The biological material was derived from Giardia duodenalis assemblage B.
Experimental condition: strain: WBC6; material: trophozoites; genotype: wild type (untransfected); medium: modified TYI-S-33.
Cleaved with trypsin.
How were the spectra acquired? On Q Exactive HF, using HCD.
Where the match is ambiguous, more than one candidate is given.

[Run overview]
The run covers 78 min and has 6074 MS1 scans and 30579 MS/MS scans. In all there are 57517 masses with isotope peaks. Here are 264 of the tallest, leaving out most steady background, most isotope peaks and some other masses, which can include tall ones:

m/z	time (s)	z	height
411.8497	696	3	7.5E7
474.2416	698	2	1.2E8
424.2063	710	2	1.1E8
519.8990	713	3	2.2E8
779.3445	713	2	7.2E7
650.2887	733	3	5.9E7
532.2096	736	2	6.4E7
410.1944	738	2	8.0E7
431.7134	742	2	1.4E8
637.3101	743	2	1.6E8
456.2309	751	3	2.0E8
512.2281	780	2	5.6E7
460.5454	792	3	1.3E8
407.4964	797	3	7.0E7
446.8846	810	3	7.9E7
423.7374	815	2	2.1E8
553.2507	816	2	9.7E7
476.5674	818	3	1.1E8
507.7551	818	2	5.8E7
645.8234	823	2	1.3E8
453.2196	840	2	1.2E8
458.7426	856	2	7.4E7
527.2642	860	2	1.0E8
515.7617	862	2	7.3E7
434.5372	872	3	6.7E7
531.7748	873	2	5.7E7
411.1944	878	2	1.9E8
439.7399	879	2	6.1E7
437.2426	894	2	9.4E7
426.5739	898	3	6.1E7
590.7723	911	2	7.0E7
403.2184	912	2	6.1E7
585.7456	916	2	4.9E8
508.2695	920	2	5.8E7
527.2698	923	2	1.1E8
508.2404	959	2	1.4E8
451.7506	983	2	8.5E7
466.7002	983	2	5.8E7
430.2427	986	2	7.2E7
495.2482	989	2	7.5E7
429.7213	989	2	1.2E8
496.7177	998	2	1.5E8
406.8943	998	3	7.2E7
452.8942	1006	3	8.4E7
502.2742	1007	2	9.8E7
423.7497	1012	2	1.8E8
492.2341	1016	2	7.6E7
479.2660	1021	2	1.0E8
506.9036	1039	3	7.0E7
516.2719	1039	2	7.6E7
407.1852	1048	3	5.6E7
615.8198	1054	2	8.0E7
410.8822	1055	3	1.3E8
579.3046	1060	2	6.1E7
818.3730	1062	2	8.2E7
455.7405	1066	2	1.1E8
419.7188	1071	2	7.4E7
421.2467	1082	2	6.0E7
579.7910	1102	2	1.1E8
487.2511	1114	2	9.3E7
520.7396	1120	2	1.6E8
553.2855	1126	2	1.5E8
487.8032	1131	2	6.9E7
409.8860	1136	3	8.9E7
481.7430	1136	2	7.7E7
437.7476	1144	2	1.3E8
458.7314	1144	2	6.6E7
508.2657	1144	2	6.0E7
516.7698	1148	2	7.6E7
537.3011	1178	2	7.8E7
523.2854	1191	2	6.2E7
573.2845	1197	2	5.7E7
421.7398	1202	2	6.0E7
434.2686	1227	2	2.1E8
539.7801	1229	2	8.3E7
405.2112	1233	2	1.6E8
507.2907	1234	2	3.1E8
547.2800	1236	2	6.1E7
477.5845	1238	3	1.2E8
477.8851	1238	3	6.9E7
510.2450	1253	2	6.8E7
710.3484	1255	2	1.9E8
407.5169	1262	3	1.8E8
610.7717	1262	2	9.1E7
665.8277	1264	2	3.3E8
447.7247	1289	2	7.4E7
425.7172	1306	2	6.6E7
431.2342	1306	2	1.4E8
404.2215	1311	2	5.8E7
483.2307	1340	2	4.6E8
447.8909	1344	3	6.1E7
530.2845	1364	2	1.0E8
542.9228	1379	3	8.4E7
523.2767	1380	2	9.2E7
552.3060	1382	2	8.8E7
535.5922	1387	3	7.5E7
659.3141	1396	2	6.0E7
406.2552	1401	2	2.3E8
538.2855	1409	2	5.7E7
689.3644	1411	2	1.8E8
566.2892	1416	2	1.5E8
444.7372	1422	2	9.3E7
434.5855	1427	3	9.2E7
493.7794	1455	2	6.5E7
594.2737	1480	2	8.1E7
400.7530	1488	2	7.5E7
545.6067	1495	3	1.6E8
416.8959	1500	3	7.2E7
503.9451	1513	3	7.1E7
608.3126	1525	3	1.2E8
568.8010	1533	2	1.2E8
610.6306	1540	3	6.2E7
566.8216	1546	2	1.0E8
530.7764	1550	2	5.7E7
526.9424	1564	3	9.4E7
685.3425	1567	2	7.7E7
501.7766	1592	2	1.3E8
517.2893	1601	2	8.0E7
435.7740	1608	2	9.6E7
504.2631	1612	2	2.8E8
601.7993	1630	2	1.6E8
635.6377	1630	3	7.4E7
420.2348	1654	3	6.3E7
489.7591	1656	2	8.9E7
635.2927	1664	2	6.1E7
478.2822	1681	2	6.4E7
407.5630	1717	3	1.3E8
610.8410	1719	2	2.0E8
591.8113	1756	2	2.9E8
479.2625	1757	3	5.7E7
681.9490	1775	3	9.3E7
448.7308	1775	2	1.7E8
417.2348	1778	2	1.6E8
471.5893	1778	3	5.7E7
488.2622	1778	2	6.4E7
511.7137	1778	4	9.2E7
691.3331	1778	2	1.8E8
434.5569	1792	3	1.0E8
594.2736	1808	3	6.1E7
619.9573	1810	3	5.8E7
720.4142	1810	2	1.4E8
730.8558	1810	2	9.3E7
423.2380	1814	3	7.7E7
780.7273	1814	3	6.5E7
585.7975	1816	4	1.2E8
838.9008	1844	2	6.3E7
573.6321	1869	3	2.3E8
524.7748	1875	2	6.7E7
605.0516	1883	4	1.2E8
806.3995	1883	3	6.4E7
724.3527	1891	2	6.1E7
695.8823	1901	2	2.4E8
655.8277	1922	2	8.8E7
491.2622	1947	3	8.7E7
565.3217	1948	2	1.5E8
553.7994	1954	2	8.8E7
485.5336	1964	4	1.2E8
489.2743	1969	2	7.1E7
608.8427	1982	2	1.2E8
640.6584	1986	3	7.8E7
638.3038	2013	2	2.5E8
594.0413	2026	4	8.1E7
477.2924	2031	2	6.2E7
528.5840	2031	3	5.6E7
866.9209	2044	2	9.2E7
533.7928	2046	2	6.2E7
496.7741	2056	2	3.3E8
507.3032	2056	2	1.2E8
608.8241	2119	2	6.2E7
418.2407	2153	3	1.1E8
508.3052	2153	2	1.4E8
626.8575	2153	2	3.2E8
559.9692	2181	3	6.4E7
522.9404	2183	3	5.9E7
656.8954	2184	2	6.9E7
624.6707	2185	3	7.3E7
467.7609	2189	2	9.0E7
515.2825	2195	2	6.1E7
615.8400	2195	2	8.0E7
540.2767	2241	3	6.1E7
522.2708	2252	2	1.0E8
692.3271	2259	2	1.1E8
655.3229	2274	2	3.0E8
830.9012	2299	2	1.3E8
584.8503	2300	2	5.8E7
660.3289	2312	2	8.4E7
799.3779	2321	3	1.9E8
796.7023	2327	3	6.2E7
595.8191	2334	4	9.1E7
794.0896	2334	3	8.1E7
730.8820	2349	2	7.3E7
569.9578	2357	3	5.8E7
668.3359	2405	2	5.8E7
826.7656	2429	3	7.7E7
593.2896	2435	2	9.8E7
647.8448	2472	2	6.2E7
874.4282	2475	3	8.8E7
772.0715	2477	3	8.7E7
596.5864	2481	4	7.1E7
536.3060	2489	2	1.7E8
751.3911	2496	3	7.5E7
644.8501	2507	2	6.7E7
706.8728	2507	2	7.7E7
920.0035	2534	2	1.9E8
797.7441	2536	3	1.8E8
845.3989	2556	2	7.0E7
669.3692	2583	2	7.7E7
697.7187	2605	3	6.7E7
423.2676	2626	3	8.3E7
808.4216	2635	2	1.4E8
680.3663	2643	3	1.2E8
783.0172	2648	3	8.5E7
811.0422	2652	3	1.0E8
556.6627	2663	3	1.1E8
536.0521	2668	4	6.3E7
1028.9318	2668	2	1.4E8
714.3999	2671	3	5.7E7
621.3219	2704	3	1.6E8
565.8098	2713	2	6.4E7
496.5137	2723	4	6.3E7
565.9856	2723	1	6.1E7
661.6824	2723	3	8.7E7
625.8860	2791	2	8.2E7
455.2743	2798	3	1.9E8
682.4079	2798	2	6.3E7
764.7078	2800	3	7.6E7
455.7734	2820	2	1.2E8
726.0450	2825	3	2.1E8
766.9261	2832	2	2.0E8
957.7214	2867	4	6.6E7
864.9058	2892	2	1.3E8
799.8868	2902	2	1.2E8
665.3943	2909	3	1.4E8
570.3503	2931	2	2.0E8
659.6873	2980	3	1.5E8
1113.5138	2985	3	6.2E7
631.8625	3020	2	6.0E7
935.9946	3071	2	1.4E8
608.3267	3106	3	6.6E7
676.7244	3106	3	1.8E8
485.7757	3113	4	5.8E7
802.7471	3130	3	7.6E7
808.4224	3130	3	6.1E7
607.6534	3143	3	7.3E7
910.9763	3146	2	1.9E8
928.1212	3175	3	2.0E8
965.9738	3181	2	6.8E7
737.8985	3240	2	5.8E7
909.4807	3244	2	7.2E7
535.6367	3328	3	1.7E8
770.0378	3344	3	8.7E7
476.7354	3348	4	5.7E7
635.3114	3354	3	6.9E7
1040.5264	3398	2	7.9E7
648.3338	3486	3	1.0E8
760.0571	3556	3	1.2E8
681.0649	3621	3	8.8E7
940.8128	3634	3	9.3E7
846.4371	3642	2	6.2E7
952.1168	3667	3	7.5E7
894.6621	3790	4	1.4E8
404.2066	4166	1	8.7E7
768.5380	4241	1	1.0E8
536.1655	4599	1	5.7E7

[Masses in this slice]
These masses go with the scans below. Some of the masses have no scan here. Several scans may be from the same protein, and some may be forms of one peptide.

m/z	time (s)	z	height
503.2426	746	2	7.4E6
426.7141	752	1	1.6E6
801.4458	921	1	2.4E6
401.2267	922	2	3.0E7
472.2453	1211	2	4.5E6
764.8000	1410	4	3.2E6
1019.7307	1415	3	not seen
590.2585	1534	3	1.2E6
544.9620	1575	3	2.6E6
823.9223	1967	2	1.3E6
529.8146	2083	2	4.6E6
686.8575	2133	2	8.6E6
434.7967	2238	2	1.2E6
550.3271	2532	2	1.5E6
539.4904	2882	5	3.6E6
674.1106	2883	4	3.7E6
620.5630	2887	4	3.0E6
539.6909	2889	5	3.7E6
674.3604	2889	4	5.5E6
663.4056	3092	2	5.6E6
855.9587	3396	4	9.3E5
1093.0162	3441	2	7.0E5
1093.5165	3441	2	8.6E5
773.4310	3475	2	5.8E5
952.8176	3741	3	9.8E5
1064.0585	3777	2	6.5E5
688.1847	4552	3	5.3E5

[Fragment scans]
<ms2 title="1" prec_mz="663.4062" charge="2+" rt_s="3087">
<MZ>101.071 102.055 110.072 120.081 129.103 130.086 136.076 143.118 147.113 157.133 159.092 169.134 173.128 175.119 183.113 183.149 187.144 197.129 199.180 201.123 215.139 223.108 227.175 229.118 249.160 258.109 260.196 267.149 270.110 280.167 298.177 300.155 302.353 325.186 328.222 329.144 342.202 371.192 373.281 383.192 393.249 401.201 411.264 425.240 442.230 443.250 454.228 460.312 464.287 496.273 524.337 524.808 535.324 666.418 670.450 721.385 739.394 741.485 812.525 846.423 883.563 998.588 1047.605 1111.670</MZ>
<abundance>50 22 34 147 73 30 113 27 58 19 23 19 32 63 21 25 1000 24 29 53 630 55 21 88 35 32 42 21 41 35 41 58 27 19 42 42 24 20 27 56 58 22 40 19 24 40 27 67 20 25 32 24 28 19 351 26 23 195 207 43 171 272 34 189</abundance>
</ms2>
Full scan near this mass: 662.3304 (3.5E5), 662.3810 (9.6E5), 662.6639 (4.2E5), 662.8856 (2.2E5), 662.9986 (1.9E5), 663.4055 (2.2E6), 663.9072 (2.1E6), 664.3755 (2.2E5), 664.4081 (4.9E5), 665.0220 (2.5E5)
Leading candidate: TLLDAAAPLSILK
Certainty: 0.99
Assigned peaks: 129.103 is y1-H2O; 130.086 is y1-NH3; 147.113 is y1; 173.128 is int LS-CO; 183.113 is int LS-H2O; 187.144 is a2; 197.129 is b2-H2O; 199.180 is int LL-CO; 201.123 is int LS; 215.139 is b2; 227.175 is int LL; 229.118 is int LD; 258.109 is int DAA; 260.196 is y2; 280.167 is int PLS-H2O; 298.177 is int PLS; 300.155 is int LDA; 328.222 is b3; 329.144 is int DAAA; 342.202 is int LLD; 371.192 is int LDAA; 373.281 is y3; 425.240 is b4-H2O; 443.250 is b4; 460.312 is y4; 496.273 is b5-H2O; 670.450 is y6; 741.485 is y7; 812.525 is y8; 883.563 is y9; 998.588 is y10; 1111.670 is y11

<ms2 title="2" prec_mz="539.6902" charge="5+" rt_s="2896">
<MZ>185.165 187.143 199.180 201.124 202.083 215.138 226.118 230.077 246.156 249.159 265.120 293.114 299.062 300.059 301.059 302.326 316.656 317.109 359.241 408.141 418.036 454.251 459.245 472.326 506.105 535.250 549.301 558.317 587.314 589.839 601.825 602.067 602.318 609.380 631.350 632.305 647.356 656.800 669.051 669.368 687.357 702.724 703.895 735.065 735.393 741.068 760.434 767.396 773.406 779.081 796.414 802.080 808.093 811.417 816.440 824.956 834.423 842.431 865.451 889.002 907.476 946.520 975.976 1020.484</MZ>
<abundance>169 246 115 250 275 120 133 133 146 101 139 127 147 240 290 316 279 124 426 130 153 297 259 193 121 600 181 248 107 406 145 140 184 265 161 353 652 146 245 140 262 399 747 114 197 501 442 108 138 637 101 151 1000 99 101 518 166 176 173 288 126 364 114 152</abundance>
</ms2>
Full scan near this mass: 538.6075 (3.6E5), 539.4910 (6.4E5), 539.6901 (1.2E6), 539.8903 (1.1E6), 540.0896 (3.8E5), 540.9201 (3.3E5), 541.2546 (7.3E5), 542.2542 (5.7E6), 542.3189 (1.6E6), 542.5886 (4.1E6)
Leading candidate: SALSNDTLDKEILDQIRGDHILAR via the M+1 peak
Certainty: 0.95
Assigned peaks: 187.143 is int TL-CO; 201.124 is int LS; 202.083 is int SN; 215.138 is int TL; 230.077 is int ND; 246.156 is y2; 317.109 is int SND; 359.241 is y3; 472.326 is y4; 589.839 is y10++; 609.380 is y5; 631.350 is y16+++; 647.356 is y11++; 669.051 is y17+++; 702.724 is y18+++; 703.895 is y12++; 741.068 is y19+++; 760.434 is y13++; 779.081 is b21+++; 808.093 is y21+++; 816.440 is y14-NH3++; 824.956 is y14++; 889.002 is y15++; 946.520 is y16++

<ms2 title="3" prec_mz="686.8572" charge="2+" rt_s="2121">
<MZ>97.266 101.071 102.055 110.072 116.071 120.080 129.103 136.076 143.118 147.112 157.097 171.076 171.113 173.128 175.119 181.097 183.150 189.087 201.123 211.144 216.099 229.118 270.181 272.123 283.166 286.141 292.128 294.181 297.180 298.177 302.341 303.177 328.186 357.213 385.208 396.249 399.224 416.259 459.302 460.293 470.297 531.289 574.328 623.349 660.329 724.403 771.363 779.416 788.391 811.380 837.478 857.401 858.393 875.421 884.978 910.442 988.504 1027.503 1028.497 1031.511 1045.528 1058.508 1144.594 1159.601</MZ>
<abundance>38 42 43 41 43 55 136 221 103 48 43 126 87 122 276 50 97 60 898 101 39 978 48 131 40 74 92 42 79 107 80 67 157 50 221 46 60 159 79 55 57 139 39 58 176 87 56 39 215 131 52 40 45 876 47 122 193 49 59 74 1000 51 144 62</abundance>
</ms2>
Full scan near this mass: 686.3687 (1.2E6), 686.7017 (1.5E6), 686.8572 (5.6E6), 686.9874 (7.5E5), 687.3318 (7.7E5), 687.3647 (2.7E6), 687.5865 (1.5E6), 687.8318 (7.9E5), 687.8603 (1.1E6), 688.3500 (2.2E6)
Leading candidate: DLVGLSQEDLQR
Certainty: 0.99
Assigned peaks: 101.071 is imm Q; 102.055 is imm E; 129.103 is int VG-CO; 143.118 is int GL-CO; 157.097 is int VG; 171.113 is int GL; 175.119 is y1; 201.123 is a2; 216.099 is int SQ; 229.118 is b2; 270.181 is int LVG; 303.177 is y2; 328.186 is b3; 357.213 is a4; 385.208 is b4; 416.259 is y3; 531.289 is y4; 660.329 is y5; 771.363 is y6-NH3; 788.391 is y6; 858.393 is y7-NH3; 875.421 is y7; 988.504 is y8; 1028.497 is y9-NH3; 1045.528 is y9; 1144.594 is y10

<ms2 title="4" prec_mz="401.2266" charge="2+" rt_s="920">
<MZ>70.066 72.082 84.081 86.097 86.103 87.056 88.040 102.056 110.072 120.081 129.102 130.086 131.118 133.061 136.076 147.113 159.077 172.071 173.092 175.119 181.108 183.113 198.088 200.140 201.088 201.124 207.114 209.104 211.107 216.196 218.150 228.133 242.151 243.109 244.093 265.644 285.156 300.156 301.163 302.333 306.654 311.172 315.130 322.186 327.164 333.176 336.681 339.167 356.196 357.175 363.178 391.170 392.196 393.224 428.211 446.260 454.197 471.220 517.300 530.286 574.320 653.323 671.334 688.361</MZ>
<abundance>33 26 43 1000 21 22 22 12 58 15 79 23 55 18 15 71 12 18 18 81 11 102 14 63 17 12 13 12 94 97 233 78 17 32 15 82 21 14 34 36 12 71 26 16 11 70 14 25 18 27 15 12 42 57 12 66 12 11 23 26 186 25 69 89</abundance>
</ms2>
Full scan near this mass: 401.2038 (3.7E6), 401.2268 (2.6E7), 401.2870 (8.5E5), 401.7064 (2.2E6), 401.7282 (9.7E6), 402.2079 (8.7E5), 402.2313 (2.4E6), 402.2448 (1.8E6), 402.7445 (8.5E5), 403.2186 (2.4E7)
Leading candidate: LNGALDAK
Certainty: 0.99
Assigned peaks: 84.081 is imm K-NH3; 86.097 is imm L/I; 87.056 is imm N; 88.040 is imm D; 129.102 is y1-H2O; 130.086 is y1-NH3; 147.113 is y1; 172.071 is int NG; 200.140 is a2; 201.124 is y2-NH3; 211.107 is b2-NH3; 218.150 is y2; 228.133 is b2; 242.151 is int GAL; 243.109 is int NGA; 285.156 is b3; 300.156 is int ALD; 333.176 is y3; 339.167 is b4-NH3; 356.196 is b4; 357.175 is int GALD; 446.260 is y4; 517.300 is y5; 574.320 is y6; 671.334 is y7-NH3; 688.361 is y7

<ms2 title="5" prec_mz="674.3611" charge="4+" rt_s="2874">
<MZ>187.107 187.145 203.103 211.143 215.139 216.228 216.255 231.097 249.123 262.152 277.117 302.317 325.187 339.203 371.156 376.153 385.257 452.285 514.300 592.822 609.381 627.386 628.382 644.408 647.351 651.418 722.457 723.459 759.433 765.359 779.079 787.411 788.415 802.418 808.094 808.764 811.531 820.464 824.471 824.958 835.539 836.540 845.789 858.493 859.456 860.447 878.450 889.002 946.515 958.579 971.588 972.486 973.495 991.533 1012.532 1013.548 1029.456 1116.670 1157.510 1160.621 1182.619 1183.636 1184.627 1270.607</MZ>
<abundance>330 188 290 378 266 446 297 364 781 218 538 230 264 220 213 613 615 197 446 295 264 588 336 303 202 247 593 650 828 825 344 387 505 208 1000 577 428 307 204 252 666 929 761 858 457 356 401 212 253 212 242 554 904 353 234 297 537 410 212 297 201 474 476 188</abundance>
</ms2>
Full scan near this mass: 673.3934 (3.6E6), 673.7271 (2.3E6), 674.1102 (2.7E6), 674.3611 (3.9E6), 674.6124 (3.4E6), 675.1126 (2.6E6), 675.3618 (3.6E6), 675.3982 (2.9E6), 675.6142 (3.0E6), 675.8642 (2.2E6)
Leading candidate: SALSNDTLDKEILDQIRGDHILAR via the M+1 peak
Certainty: 0.90
Assigned peaks: 609.381 is y5; 647.351 is y11++; 779.079 is b21+++; 808.094 is y21+++; 824.958 is y14++; 845.789 is y22+++; 889.002 is y15++; 946.515 is y16++; 1157.510 is b11-NH3; 1270.607 is b12-NH3

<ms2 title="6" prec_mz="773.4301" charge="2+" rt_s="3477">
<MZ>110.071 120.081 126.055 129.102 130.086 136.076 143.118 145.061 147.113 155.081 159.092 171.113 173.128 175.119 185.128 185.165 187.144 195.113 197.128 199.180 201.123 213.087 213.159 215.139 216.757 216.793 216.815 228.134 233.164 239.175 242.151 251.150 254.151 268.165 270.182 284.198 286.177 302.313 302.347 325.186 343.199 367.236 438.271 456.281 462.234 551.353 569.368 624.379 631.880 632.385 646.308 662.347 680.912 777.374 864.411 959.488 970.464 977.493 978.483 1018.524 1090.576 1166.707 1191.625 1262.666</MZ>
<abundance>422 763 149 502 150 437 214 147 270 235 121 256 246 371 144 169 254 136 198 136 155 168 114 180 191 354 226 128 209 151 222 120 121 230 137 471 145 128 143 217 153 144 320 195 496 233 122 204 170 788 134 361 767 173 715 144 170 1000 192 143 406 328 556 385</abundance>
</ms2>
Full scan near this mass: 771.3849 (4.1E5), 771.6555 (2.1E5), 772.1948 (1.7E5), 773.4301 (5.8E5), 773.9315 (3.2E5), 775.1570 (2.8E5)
Leading candidate: LGIATLISDSIWEK
Certainty: 0.99
Assigned peaks: 129.102 is y1-H2O; 130.086 is y1-NH3; 143.118 is a2; 147.113 is y1; 159.092 is imm W; 171.113 is b2; 242.151 is int GIA; 268.165 is int IAT-H2O; 284.198 is b3; 286.177 is int IAT; 343.199 is int GIAT; 438.271 is b5-H2O; 456.281 is b5; 462.234 is y3; 551.353 is b6-H2O; 569.368 is b6; 662.347 is y5; 777.374 is y6; 864.411 is y7; 959.488 is y8-H2O; 977.493 is y8; 1090.576 is y9; 1191.625 is y10; 1262.666 is y11

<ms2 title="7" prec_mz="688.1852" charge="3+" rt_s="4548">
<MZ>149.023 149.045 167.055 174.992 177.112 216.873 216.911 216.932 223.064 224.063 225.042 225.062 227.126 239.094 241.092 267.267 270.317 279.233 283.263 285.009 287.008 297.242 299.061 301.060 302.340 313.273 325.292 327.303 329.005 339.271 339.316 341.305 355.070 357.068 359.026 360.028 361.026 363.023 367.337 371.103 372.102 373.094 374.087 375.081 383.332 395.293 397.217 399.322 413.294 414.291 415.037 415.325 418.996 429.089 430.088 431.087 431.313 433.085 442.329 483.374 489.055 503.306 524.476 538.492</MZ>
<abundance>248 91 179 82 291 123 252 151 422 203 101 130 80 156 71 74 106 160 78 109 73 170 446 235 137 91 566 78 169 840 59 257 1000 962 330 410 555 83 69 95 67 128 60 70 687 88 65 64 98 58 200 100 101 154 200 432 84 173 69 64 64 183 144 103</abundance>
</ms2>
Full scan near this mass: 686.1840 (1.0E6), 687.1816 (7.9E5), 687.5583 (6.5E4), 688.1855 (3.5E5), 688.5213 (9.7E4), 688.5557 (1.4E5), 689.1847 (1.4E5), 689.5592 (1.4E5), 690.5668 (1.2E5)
Leading candidate: unknown

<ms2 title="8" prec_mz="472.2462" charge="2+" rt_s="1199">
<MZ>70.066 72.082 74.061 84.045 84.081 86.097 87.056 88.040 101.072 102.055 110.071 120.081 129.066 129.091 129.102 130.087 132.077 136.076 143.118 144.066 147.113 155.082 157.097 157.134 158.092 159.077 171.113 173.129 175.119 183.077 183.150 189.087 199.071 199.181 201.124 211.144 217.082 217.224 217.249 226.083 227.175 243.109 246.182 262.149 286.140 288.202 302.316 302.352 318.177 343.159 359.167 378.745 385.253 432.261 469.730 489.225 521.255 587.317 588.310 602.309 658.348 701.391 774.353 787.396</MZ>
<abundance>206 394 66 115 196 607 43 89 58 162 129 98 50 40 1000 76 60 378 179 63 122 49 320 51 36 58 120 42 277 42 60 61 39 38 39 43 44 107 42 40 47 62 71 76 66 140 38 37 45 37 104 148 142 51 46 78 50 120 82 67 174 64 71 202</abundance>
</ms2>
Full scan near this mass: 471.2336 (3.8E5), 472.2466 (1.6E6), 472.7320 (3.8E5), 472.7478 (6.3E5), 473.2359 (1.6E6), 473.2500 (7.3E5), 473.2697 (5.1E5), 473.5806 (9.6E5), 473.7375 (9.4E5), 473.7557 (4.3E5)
Leading candidate: GVEADSPLR
Certainty: 0.99
Assigned peaks: 70.066 is imm P; 72.082 is imm V; 84.045 is imm E-H2O; 86.097 is imm L/I; 88.040 is imm D; 102.055 is imm E; 129.102 is a2; 157.097 is b2; 158.092 is y1-NH3; 175.119 is y1; 183.150 is int PL-CO; 211.144 is int PL; 286.140 is b3; 288.202 is y2; 385.253 is y3; 587.317 is y5; 658.348 is y6; 787.396 is y7
Apparently also in the isolation window: AVGDIPGC[Carbamidomethyl]R (2+), giving 171.113 is b2; 343.159 is b4; 489.225 is y4; 602.309 is y5; 774.353 is y7

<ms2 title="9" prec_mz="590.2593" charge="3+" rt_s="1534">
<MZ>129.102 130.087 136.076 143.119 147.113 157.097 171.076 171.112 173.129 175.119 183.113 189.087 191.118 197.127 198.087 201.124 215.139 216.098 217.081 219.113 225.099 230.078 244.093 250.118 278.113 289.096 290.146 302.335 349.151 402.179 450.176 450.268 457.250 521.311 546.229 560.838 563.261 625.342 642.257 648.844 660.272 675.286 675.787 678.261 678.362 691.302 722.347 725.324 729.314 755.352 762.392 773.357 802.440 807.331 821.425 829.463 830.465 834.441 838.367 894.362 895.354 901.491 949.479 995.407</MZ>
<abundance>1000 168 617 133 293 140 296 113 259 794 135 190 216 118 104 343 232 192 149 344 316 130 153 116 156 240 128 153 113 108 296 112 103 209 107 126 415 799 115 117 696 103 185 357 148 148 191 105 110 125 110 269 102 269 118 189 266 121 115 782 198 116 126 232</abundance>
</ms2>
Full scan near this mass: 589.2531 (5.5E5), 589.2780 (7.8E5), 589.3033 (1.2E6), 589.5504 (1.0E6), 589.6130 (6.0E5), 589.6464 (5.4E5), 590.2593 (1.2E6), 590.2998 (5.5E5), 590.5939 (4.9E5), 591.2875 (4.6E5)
Leading candidate: not identified

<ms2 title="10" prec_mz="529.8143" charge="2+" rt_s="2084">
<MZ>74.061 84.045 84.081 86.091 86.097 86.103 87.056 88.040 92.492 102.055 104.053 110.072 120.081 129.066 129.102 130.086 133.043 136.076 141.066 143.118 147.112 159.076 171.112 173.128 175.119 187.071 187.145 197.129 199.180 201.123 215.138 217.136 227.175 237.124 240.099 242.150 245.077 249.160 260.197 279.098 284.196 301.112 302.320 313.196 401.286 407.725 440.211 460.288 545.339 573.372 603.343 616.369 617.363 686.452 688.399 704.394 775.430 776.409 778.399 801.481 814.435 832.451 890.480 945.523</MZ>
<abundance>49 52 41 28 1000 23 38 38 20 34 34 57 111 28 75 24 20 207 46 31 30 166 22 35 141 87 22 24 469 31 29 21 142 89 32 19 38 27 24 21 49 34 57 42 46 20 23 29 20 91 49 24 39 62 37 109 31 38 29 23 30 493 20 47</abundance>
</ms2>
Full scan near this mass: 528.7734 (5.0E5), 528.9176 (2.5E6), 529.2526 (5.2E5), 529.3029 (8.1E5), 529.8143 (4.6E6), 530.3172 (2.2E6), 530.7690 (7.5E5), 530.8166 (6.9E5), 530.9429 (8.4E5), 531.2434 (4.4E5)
Leading candidate: LLGATSDLIR
Certainty: 0.99
Assigned peaks: 74.061 is imm T; 86.097 is imm L/I; 88.040 is imm D; 129.066 is int GA; 143.118 is int LG-CO; 171.112 is int LG; 175.119 is y1; 199.180 is a2; 227.175 is b2; 242.150 is int LGA; 284.196 is b3; 401.286 is y3; 407.725 is y8-H2O++; 603.343 is y5; 704.394 is y6; 775.430 is y7; 814.435 is y8-H2O; 832.451 is y8

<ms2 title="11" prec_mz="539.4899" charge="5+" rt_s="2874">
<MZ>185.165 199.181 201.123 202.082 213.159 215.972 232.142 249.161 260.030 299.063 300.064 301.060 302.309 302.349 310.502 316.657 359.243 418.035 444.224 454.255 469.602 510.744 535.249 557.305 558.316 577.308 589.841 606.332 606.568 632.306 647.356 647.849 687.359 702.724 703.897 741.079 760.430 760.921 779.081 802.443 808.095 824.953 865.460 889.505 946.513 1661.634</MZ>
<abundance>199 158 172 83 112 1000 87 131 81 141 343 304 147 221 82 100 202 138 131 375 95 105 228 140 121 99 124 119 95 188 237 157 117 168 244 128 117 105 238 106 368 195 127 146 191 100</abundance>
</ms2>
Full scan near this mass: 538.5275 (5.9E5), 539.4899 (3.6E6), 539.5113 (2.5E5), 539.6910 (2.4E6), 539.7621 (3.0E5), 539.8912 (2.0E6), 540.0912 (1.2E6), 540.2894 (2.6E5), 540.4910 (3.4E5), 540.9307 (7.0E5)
Leading candidate: SALSNDTLDKEILDQIRGDHILAR
Certainty: 0.90
Assigned peaks: 359.243 is y3; 469.602 is y12+++; 589.841 is y10++; 647.356 is y11++; 702.724 is y18+++; 703.897 is y12++; 741.079 is y19+++; 760.430 is y13++; 779.081 is b21+++; 808.095 is y21+++; 824.953 is y14++; 946.513 is y16++
Apparently also in the isolation window: KNEYPPLYEDAFEVFHR (4+), giving 535.249 is b4; 558.316 is y4; 632.306 is b5; 687.359 is y5

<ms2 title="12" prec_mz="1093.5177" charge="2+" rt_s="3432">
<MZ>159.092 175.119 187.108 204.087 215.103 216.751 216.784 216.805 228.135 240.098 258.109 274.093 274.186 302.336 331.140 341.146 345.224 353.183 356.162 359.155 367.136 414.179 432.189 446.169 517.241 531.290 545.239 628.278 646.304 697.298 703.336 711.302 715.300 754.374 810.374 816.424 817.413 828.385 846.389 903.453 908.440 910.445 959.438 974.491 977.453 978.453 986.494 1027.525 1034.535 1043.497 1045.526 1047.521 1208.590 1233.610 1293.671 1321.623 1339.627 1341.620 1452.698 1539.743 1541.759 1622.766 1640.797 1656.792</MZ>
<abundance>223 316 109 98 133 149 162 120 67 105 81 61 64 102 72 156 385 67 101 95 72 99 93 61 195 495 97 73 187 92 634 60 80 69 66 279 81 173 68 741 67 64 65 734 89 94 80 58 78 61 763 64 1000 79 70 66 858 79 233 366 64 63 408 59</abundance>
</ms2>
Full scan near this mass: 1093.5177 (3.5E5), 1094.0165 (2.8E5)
Leading candidate: DVSGWTSLMYAASIGDADAVR via the M+1 peak
Certainty: 0.99
Assigned peaks: 159.092 is imm W; 175.119 is y1; 187.108 is a2; 215.103 is b2; 258.109 is int ADA; 274.186 is y2; 331.140 is int SGW; 341.146 is b4-H2O; 345.224 is y3; 359.155 is b4; 432.189 is int SGWT; 517.241 is a5; 531.290 is y5; 545.239 is b5; 628.278 is b6-H2O; 646.304 is y6; 703.336 is y7; 715.300 is b7-H2O; 816.424 is y8; 828.385 is b8-H2O; 846.389 is b8; 903.453 is y9; 959.438 is b9-H2O; 974.491 is y10; 977.453 is b9; 978.453 is b9 isotope; 1027.525 is y11-H2O; 1045.526 is y11; 1208.590 is y12; 1321.623 is y13-H2O; 1339.627 is y13; 1452.698 is y14; 1622.766 is y16-H2O; 1640.797 is y16

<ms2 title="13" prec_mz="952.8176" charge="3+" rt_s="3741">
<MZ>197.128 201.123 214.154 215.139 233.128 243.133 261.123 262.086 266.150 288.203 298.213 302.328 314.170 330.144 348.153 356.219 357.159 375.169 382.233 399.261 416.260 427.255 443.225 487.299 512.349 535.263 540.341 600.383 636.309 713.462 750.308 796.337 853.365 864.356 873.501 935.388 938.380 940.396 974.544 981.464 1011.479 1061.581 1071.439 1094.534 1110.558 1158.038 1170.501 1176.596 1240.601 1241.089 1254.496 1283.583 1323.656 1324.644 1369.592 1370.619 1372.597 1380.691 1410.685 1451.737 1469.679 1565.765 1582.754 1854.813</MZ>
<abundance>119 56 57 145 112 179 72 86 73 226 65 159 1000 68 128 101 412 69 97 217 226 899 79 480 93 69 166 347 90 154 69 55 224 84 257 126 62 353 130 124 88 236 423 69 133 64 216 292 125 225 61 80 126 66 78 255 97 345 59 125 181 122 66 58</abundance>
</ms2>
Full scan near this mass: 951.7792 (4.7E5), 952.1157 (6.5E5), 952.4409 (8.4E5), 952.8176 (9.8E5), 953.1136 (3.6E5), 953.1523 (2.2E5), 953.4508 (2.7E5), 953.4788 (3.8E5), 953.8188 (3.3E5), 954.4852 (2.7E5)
Leading candidate: ALEIIPYSLC[Carbamidomethyl]ENAGFDSTC[Carbamidomethyl]ILAQLR via the M+2 peak
Certainty: 0.90
Assigned peaks: 201.123 is int SL; 215.139 is int LE-CO; 233.128 is int PY-CO; 243.133 is int LE; 261.123 is int PY; 262.086 is int TC[Carbamidomethyl]; 288.203 is y2; 298.213 is int ILA; 314.170 is b3; 330.144 is int PYS-H2O; 348.153 is int PYS; 356.219 is int LEI; 357.159 is int TC[Carbamidomethyl]I-H2O; 375.169 is int TC[Carbamidomethyl]I; 399.261 is a4; 416.260 is y3; 427.255 is b4; 487.299 is y4; 540.341 is b5; 600.383 is y5; 713.462 is y6; 750.308 is int PYSLC[Carbamidomethyl]E; 873.501 is y7; 974.544 is y8; 1061.581 is y9; 1158.038 is y20++; 1176.596 is y10; 1323.656 is y11; 1380.691 is y12; 1451.737 is y13; 1565.765 is y14; 1854.813 is y16

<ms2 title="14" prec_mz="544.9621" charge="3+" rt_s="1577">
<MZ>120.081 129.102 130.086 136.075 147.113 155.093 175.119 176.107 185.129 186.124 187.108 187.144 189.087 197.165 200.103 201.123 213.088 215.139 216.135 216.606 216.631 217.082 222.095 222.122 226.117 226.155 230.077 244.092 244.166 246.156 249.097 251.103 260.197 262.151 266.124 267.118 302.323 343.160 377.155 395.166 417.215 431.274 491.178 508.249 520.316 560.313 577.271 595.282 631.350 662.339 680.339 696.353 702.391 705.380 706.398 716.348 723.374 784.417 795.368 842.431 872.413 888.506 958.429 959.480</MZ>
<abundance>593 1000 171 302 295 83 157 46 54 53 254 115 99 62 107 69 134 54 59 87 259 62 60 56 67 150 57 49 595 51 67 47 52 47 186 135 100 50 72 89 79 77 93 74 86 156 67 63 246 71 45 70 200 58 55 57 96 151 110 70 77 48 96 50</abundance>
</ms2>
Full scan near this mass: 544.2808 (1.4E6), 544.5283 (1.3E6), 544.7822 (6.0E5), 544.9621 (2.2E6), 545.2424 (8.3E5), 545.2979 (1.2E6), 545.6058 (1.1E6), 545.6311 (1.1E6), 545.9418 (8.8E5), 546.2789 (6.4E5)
Leading candidate: KLAELNDFAAEQKR
Certainty: 0.99
Assigned peaks: 120.081 is imm F; 175.119 is y1; 343.160 is int LND; 431.274 is y3; 560.313 is y4; 631.350 is y5; 696.353 is y12++; 702.391 is y6; 784.417 is b7

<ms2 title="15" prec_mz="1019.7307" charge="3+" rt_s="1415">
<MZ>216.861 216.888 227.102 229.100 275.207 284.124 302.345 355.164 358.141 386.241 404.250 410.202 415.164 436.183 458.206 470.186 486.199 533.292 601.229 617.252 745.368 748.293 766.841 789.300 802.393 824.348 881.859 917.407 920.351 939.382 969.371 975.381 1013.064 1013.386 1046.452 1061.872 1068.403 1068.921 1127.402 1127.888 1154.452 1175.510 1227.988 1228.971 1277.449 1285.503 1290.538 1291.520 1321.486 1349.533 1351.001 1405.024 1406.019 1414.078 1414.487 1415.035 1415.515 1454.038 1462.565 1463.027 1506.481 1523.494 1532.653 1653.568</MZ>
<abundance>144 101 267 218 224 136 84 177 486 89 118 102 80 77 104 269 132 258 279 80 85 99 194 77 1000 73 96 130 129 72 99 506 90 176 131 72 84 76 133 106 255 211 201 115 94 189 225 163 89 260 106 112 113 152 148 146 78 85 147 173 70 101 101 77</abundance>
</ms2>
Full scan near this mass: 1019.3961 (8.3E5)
Leading candidate: MPEGADFGDEEDDDNKDEEDGPDEEKK via the M+2 peak
Certainty: 0.99
Assigned peaks: 227.102 is int PE; 229.100 is b2; 275.207 is y2; 284.124 is int PEG; 358.141 is b3; 386.241 is y3-H2O; 404.250 is y3; 415.164 is b4; 458.206 is a5; 470.186 is int PEGAD; 486.199 is b5; 533.292 is y4; 601.229 is b6; 617.252 is int PEGADF; 745.368 is y6; 748.293 is b7; 766.841 is y13++; 802.393 is y7; 824.348 is y14++; 881.859 is y15++; 917.407 is y8; 920.351 is b9; 939.382 is y16++; 975.381 is y26+++; 1013.064 is precursor-H2O+++; 1013.386 is precursor-NH3+++; 1046.452 is y9; 1068.403 is y18++; 1127.402 is b20++; 1154.452 is y20++; 1175.510 is y10; 1227.988 is y21++; 1285.503 is y22++; 1290.538 is y11; 1349.533 is y24++; 1405.024 is y25-H2O++; 1454.038 is y26-NH3++; 1462.565 is y26++; 1523.494 is b14; 1532.653 is y13

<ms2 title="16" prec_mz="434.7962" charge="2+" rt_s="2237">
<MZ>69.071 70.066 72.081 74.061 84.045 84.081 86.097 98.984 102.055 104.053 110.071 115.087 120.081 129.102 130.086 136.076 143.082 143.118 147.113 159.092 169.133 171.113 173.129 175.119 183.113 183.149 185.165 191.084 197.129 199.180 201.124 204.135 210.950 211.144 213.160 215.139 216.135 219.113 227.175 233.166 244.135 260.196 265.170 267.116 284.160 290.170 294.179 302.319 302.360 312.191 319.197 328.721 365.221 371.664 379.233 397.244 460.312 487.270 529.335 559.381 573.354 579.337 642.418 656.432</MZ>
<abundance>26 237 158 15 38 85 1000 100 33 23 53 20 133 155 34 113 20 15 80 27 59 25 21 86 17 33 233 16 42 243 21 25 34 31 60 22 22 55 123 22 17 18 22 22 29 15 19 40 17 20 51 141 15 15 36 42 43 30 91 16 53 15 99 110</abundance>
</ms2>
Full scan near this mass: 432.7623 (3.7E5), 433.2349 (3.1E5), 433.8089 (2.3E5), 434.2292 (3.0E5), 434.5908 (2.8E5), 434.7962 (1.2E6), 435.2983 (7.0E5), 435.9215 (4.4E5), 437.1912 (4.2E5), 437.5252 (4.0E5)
Leading candidate: LILPITAK
Certainty: 0.90
Source protein: MSP domain-containing protein (QR46_2122, A0A132NW41)
Assigned peaks: 70.066 is imm P; 74.061 is imm T; 84.081 is imm K-NH3; 86.097 is imm L/I; 129.102 is y1-H2O; 130.086 is y1-NH3; 147.113 is y1; 183.149 is int LP-CO; 197.129 is int IT-H2O; 199.180 is a2; 201.124 is y2-NH3; 211.144 is int LP; 215.139 is int IT; 227.175 is b2; 265.170 is y5++; 294.179 is int PIT-H2O; 312.191 is int PIT; 319.197 is y3; 529.335 is y5; 642.418 is y6

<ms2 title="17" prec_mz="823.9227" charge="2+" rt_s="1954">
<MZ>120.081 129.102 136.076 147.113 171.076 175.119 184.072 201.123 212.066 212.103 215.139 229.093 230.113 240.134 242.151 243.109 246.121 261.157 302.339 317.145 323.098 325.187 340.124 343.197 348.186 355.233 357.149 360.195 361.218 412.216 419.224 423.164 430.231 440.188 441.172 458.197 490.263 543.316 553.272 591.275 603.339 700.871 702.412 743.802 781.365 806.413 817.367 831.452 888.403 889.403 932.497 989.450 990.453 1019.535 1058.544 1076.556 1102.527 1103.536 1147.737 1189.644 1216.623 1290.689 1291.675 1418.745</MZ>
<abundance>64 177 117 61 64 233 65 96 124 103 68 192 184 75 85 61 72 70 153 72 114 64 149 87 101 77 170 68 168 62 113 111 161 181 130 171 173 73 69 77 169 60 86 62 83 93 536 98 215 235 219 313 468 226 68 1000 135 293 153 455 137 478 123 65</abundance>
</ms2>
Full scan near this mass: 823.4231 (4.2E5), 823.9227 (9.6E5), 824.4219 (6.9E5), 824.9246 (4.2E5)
Leading candidate: NNQTLGSTEVIESVR
Certainty: 0.99
Assigned peaks: 175.119 is y1; 212.066 is b2-NH3; 212.103 is int QT-H2O; 215.139 is int TL; 229.093 is b2; 230.113 is int QT; 243.109 is int NQ; 325.187 is int QTL-H2O; 340.124 is b3-NH3; 343.197 is int QTL; 357.149 is b3; 361.218 is y3; 440.188 is b4-H2O; 441.172 is b4-NH3; 458.197 is b4; 490.263 is y4; 553.272 is b5-H2O; 603.339 is y5; 700.871 is y13-H2O++; 702.412 is y6; 831.452 is y7; 932.497 is y8; 1019.535 is y9; 1058.544 is y10-H2O; 1076.556 is y10; 1189.644 is y11; 1290.689 is y12; 1418.745 is y13

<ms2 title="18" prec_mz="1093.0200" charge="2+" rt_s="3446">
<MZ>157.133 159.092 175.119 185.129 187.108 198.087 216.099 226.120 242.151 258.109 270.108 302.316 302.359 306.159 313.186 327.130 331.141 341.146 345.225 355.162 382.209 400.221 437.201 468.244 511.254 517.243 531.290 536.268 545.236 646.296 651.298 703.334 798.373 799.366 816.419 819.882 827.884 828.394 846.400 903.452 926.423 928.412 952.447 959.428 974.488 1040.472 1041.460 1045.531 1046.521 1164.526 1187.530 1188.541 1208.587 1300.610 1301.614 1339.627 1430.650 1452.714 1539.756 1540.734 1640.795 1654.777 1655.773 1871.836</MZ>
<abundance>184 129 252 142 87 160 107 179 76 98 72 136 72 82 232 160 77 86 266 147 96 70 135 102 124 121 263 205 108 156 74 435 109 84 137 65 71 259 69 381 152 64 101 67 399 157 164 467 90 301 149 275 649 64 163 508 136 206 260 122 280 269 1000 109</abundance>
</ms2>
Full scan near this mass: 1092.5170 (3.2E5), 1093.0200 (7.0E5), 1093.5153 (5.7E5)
Leading candidate: DVSGWTSLMYAASIGDADAVR
Certainty: 0.99
Assigned peaks: 159.092 is imm W; 175.119 is y1; 187.108 is a2; 258.109 is int ADA; 331.141 is int SGW; 341.146 is b4-H2O; 345.225 is y3; 517.243 is a5; 531.290 is y5; 545.236 is b5; 703.334 is y7; 816.419 is y8; 828.394 is b8-H2O; 846.400 is b8; 903.452 is y9; 959.428 is b9-H2O; 974.488 is y10; 1045.531 is y11; 1208.587 is y12; 1339.627 is y13; 1452.714 is y14; 1539.756 is y15; 1640.795 is y16
Apparently also in the isolation window: AIQSEPQELFNGAFDVMMR (2+), giving 185.129 is b2; 306.159 is y2; 313.186 is b3; 400.221 is b4; 437.201 is y3; 536.268 is y4; 651.298 is y5; 926.423 is y8; 1040.472 is y9; 1187.530 is y10; 1300.610 is y11; 1654.777 is y14

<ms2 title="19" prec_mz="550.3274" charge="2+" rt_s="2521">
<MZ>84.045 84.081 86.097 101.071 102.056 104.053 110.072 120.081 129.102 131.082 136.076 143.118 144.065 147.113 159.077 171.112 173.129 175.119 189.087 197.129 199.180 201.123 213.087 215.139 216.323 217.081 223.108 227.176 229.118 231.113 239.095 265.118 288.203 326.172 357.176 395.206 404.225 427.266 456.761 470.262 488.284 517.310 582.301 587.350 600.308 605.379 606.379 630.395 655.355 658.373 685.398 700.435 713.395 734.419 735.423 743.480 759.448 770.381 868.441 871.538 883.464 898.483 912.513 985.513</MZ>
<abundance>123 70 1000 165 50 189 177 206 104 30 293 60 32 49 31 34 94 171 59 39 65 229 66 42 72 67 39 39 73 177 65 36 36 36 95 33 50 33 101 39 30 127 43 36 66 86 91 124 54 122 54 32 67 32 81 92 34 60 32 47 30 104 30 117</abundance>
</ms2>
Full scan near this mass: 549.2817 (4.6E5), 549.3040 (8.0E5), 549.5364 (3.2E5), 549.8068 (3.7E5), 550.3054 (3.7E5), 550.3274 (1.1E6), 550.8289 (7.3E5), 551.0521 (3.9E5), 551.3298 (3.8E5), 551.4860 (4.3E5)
Leading candidate: DLQLILTGAR
Certainty: 0.99
Assigned peaks: 84.045 is imm Q-NH3; 86.097 is imm L/I; 101.071 is imm Q; 175.119 is y1; 201.123 is a2; 229.118 is b2; 357.176 is b3; 404.225 is y4; 427.266 is y8-H2O++; 470.262 is b4; 517.310 is y5; 630.395 is y6; 743.480 is y7; 871.538 is y8

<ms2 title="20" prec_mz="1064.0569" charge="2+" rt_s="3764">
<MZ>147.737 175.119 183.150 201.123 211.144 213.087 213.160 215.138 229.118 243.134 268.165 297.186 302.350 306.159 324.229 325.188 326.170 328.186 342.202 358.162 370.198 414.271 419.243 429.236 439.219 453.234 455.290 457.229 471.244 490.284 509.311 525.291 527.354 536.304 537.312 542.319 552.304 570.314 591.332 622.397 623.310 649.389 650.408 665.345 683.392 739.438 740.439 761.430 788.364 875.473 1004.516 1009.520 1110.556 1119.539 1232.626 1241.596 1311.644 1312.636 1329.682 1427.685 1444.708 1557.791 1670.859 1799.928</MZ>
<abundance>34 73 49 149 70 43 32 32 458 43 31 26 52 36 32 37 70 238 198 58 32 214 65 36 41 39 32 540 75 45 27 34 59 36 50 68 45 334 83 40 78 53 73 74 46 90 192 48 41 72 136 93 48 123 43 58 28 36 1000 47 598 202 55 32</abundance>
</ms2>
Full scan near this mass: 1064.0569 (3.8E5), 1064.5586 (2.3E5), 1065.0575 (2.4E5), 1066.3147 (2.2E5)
Leading candidate: DIVELIDPIDENGITALMR
Certainty: 0.99
Assigned peaks: 175.119 is y1; 183.150 is int PI-CO; 201.123 is a2; 211.144 is int PI; 213.087 is int DP; 213.160 is int IV; 215.138 is int IT; 229.118 is b2; 243.134 is int EL; 306.159 is y2; 326.170 is int IDP; 328.186 is b3; 342.202 is int IVE; 358.162 is int IDE; 419.243 is y3; 429.236 is a4; 439.219 is b4-H2O; 457.229 is b4; 471.244 is int ELID; 490.284 is y4; 542.319 is a5; 552.304 is b5-H2O; 570.314 is b5; 591.332 is y5; 665.345 is y12++; 683.392 is b6; 761.430 is y7; 875.473 is y8; 1004.516 is y9; 1119.539 is y10; 1232.626 is y11; 1329.682 is y12; 1427.685 is y13-NH3; 1444.708 is y13; 1557.791 is y14; 1670.859 is y15; 1799.928 is y16

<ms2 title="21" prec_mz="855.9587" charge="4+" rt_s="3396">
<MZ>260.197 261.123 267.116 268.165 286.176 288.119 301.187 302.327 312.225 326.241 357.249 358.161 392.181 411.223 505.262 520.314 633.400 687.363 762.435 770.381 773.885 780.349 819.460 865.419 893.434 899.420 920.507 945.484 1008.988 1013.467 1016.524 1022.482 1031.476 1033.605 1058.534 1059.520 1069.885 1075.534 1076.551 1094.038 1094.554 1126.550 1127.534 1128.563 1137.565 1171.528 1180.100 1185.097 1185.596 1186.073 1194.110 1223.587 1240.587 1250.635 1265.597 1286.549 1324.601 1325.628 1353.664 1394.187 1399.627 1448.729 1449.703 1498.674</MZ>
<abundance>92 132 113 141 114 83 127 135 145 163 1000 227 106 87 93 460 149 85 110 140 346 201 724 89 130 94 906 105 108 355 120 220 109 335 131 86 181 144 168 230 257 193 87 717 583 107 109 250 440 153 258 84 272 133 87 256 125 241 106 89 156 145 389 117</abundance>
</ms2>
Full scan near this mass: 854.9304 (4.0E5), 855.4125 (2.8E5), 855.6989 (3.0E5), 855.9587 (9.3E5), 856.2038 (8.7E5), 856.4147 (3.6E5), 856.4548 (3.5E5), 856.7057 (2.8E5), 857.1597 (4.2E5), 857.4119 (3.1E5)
Leading candidate: LVLVNLTHGTGTEC[Carbamidomethyl]DRYSVASILTGELYPIK via the M+1 peak
Certainty: 0.90
Assigned peaks: 260.197 is y2; 261.123 is int YP; 288.119 is int GTE; 326.241 is b3; 357.249 is y3; 520.314 is y4; 633.400 is y5; 762.435 is y6; 819.460 is y7; 920.507 is y8; 1008.988 is b18++; 1033.605 is y9; 1058.534 is b19++; 1069.885 is y29+++; 1094.038 is b20++; 1128.563 is b21-H2O++; 1137.565 is b21++; 1185.097 is b22-H2O++; 1185.596 is b22-NH3++; 1194.110 is b22++; 1250.635 is b23++; 1325.628 is y24-NH3++; 1394.187 is b26++

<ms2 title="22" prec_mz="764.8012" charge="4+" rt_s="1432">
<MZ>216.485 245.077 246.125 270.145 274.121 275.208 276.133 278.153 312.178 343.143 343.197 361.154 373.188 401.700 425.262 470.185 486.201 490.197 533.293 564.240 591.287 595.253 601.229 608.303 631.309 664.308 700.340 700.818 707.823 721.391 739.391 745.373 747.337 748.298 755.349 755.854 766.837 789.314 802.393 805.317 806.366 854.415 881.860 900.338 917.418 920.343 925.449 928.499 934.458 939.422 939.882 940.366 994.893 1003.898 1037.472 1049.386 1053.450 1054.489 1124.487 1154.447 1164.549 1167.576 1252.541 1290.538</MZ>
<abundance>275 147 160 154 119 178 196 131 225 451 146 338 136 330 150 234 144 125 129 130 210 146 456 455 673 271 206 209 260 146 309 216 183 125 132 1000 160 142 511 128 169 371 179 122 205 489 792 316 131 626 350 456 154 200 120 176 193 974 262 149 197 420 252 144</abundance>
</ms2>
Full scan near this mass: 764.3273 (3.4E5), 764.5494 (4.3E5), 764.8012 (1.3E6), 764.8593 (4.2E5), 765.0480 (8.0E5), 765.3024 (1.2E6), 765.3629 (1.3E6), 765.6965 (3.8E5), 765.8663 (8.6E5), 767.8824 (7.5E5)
Leading candidate: MPEGADFGDEEDDDNKDEEDGPDEEKK via the M+1 peak
Certainty: 0.98
Assigned peaks: 275.208 is y2; 373.188 is y6++; 401.700 is y7++; 470.185 is int PEGAD; 486.201 is b5; 533.293 is y4; 601.229 is b6; 700.818 is y12-H2O++; 745.373 is y6; 748.298 is b7; 766.837 is y13++; 802.393 is y7; 805.317 is b8; 881.860 is y15++; 917.418 is y8; 920.343 is b9; 994.893 is y17-H2O++; 1003.898 is y17++; 1049.386 is b10; 1154.447 is y20++; 1290.538 is y11

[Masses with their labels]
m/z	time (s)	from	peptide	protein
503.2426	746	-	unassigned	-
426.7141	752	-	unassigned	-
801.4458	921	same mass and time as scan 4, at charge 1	LNGALDAK	-
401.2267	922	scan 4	LNGALDAK	-
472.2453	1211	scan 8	GVEADSPLR	-
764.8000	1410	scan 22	MPEGADFGDEEDDDNKDEEDGPDEEKK via the M+1 peak	-
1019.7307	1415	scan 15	MPEGADFGDEEDDDNKDEEDGPDEEKK via the M+2 peak	-
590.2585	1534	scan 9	unassigned	-
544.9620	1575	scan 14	KLAELNDFAAEQKR	-
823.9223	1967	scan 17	NNQTLGSTEVIESVR	-
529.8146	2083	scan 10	LLGATSDLIR	-
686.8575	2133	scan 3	DLVGLSQEDLQR	-
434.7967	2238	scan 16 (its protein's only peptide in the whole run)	LILPITAK	MSP domain-containing protein (A0A132NW41) (rests on one peptide)
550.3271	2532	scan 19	DLQLILTGAR	-
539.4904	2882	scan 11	SALSNDTLDKEILDQIRGDHILAR	-
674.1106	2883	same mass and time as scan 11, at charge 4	SALSNDTLDKEILDQIRGDHILAR	-
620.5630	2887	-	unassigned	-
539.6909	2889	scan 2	SALSNDTLDKEILDQIRGDHILAR via the M+1 peak	-
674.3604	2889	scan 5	SALSNDTLDKEILDQIRGDHILAR via the M+1 peak	-
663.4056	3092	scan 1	TLLDAAAPLSILK	-
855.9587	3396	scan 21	LVLVNLTHGTGTEC[Carbamidomethyl]DRYSVASILTGELYPIK via the M+1 peak	-
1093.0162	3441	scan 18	DVSGWTSLMYAASIGDADAVR	-
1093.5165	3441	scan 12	DVSGWTSLMYAASIGDADAVR via the M+1 peak	-
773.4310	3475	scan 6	LGIATLISDSIWEK	-
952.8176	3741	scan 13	ALEIIPYSLC[Carbamidomethyl]ENAGFDSTC[Carbamidomethyl]ILAQLR via the M+2 peak	-
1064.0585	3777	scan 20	DIVELIDPIDENGITALMR	-
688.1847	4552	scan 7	unassigned	-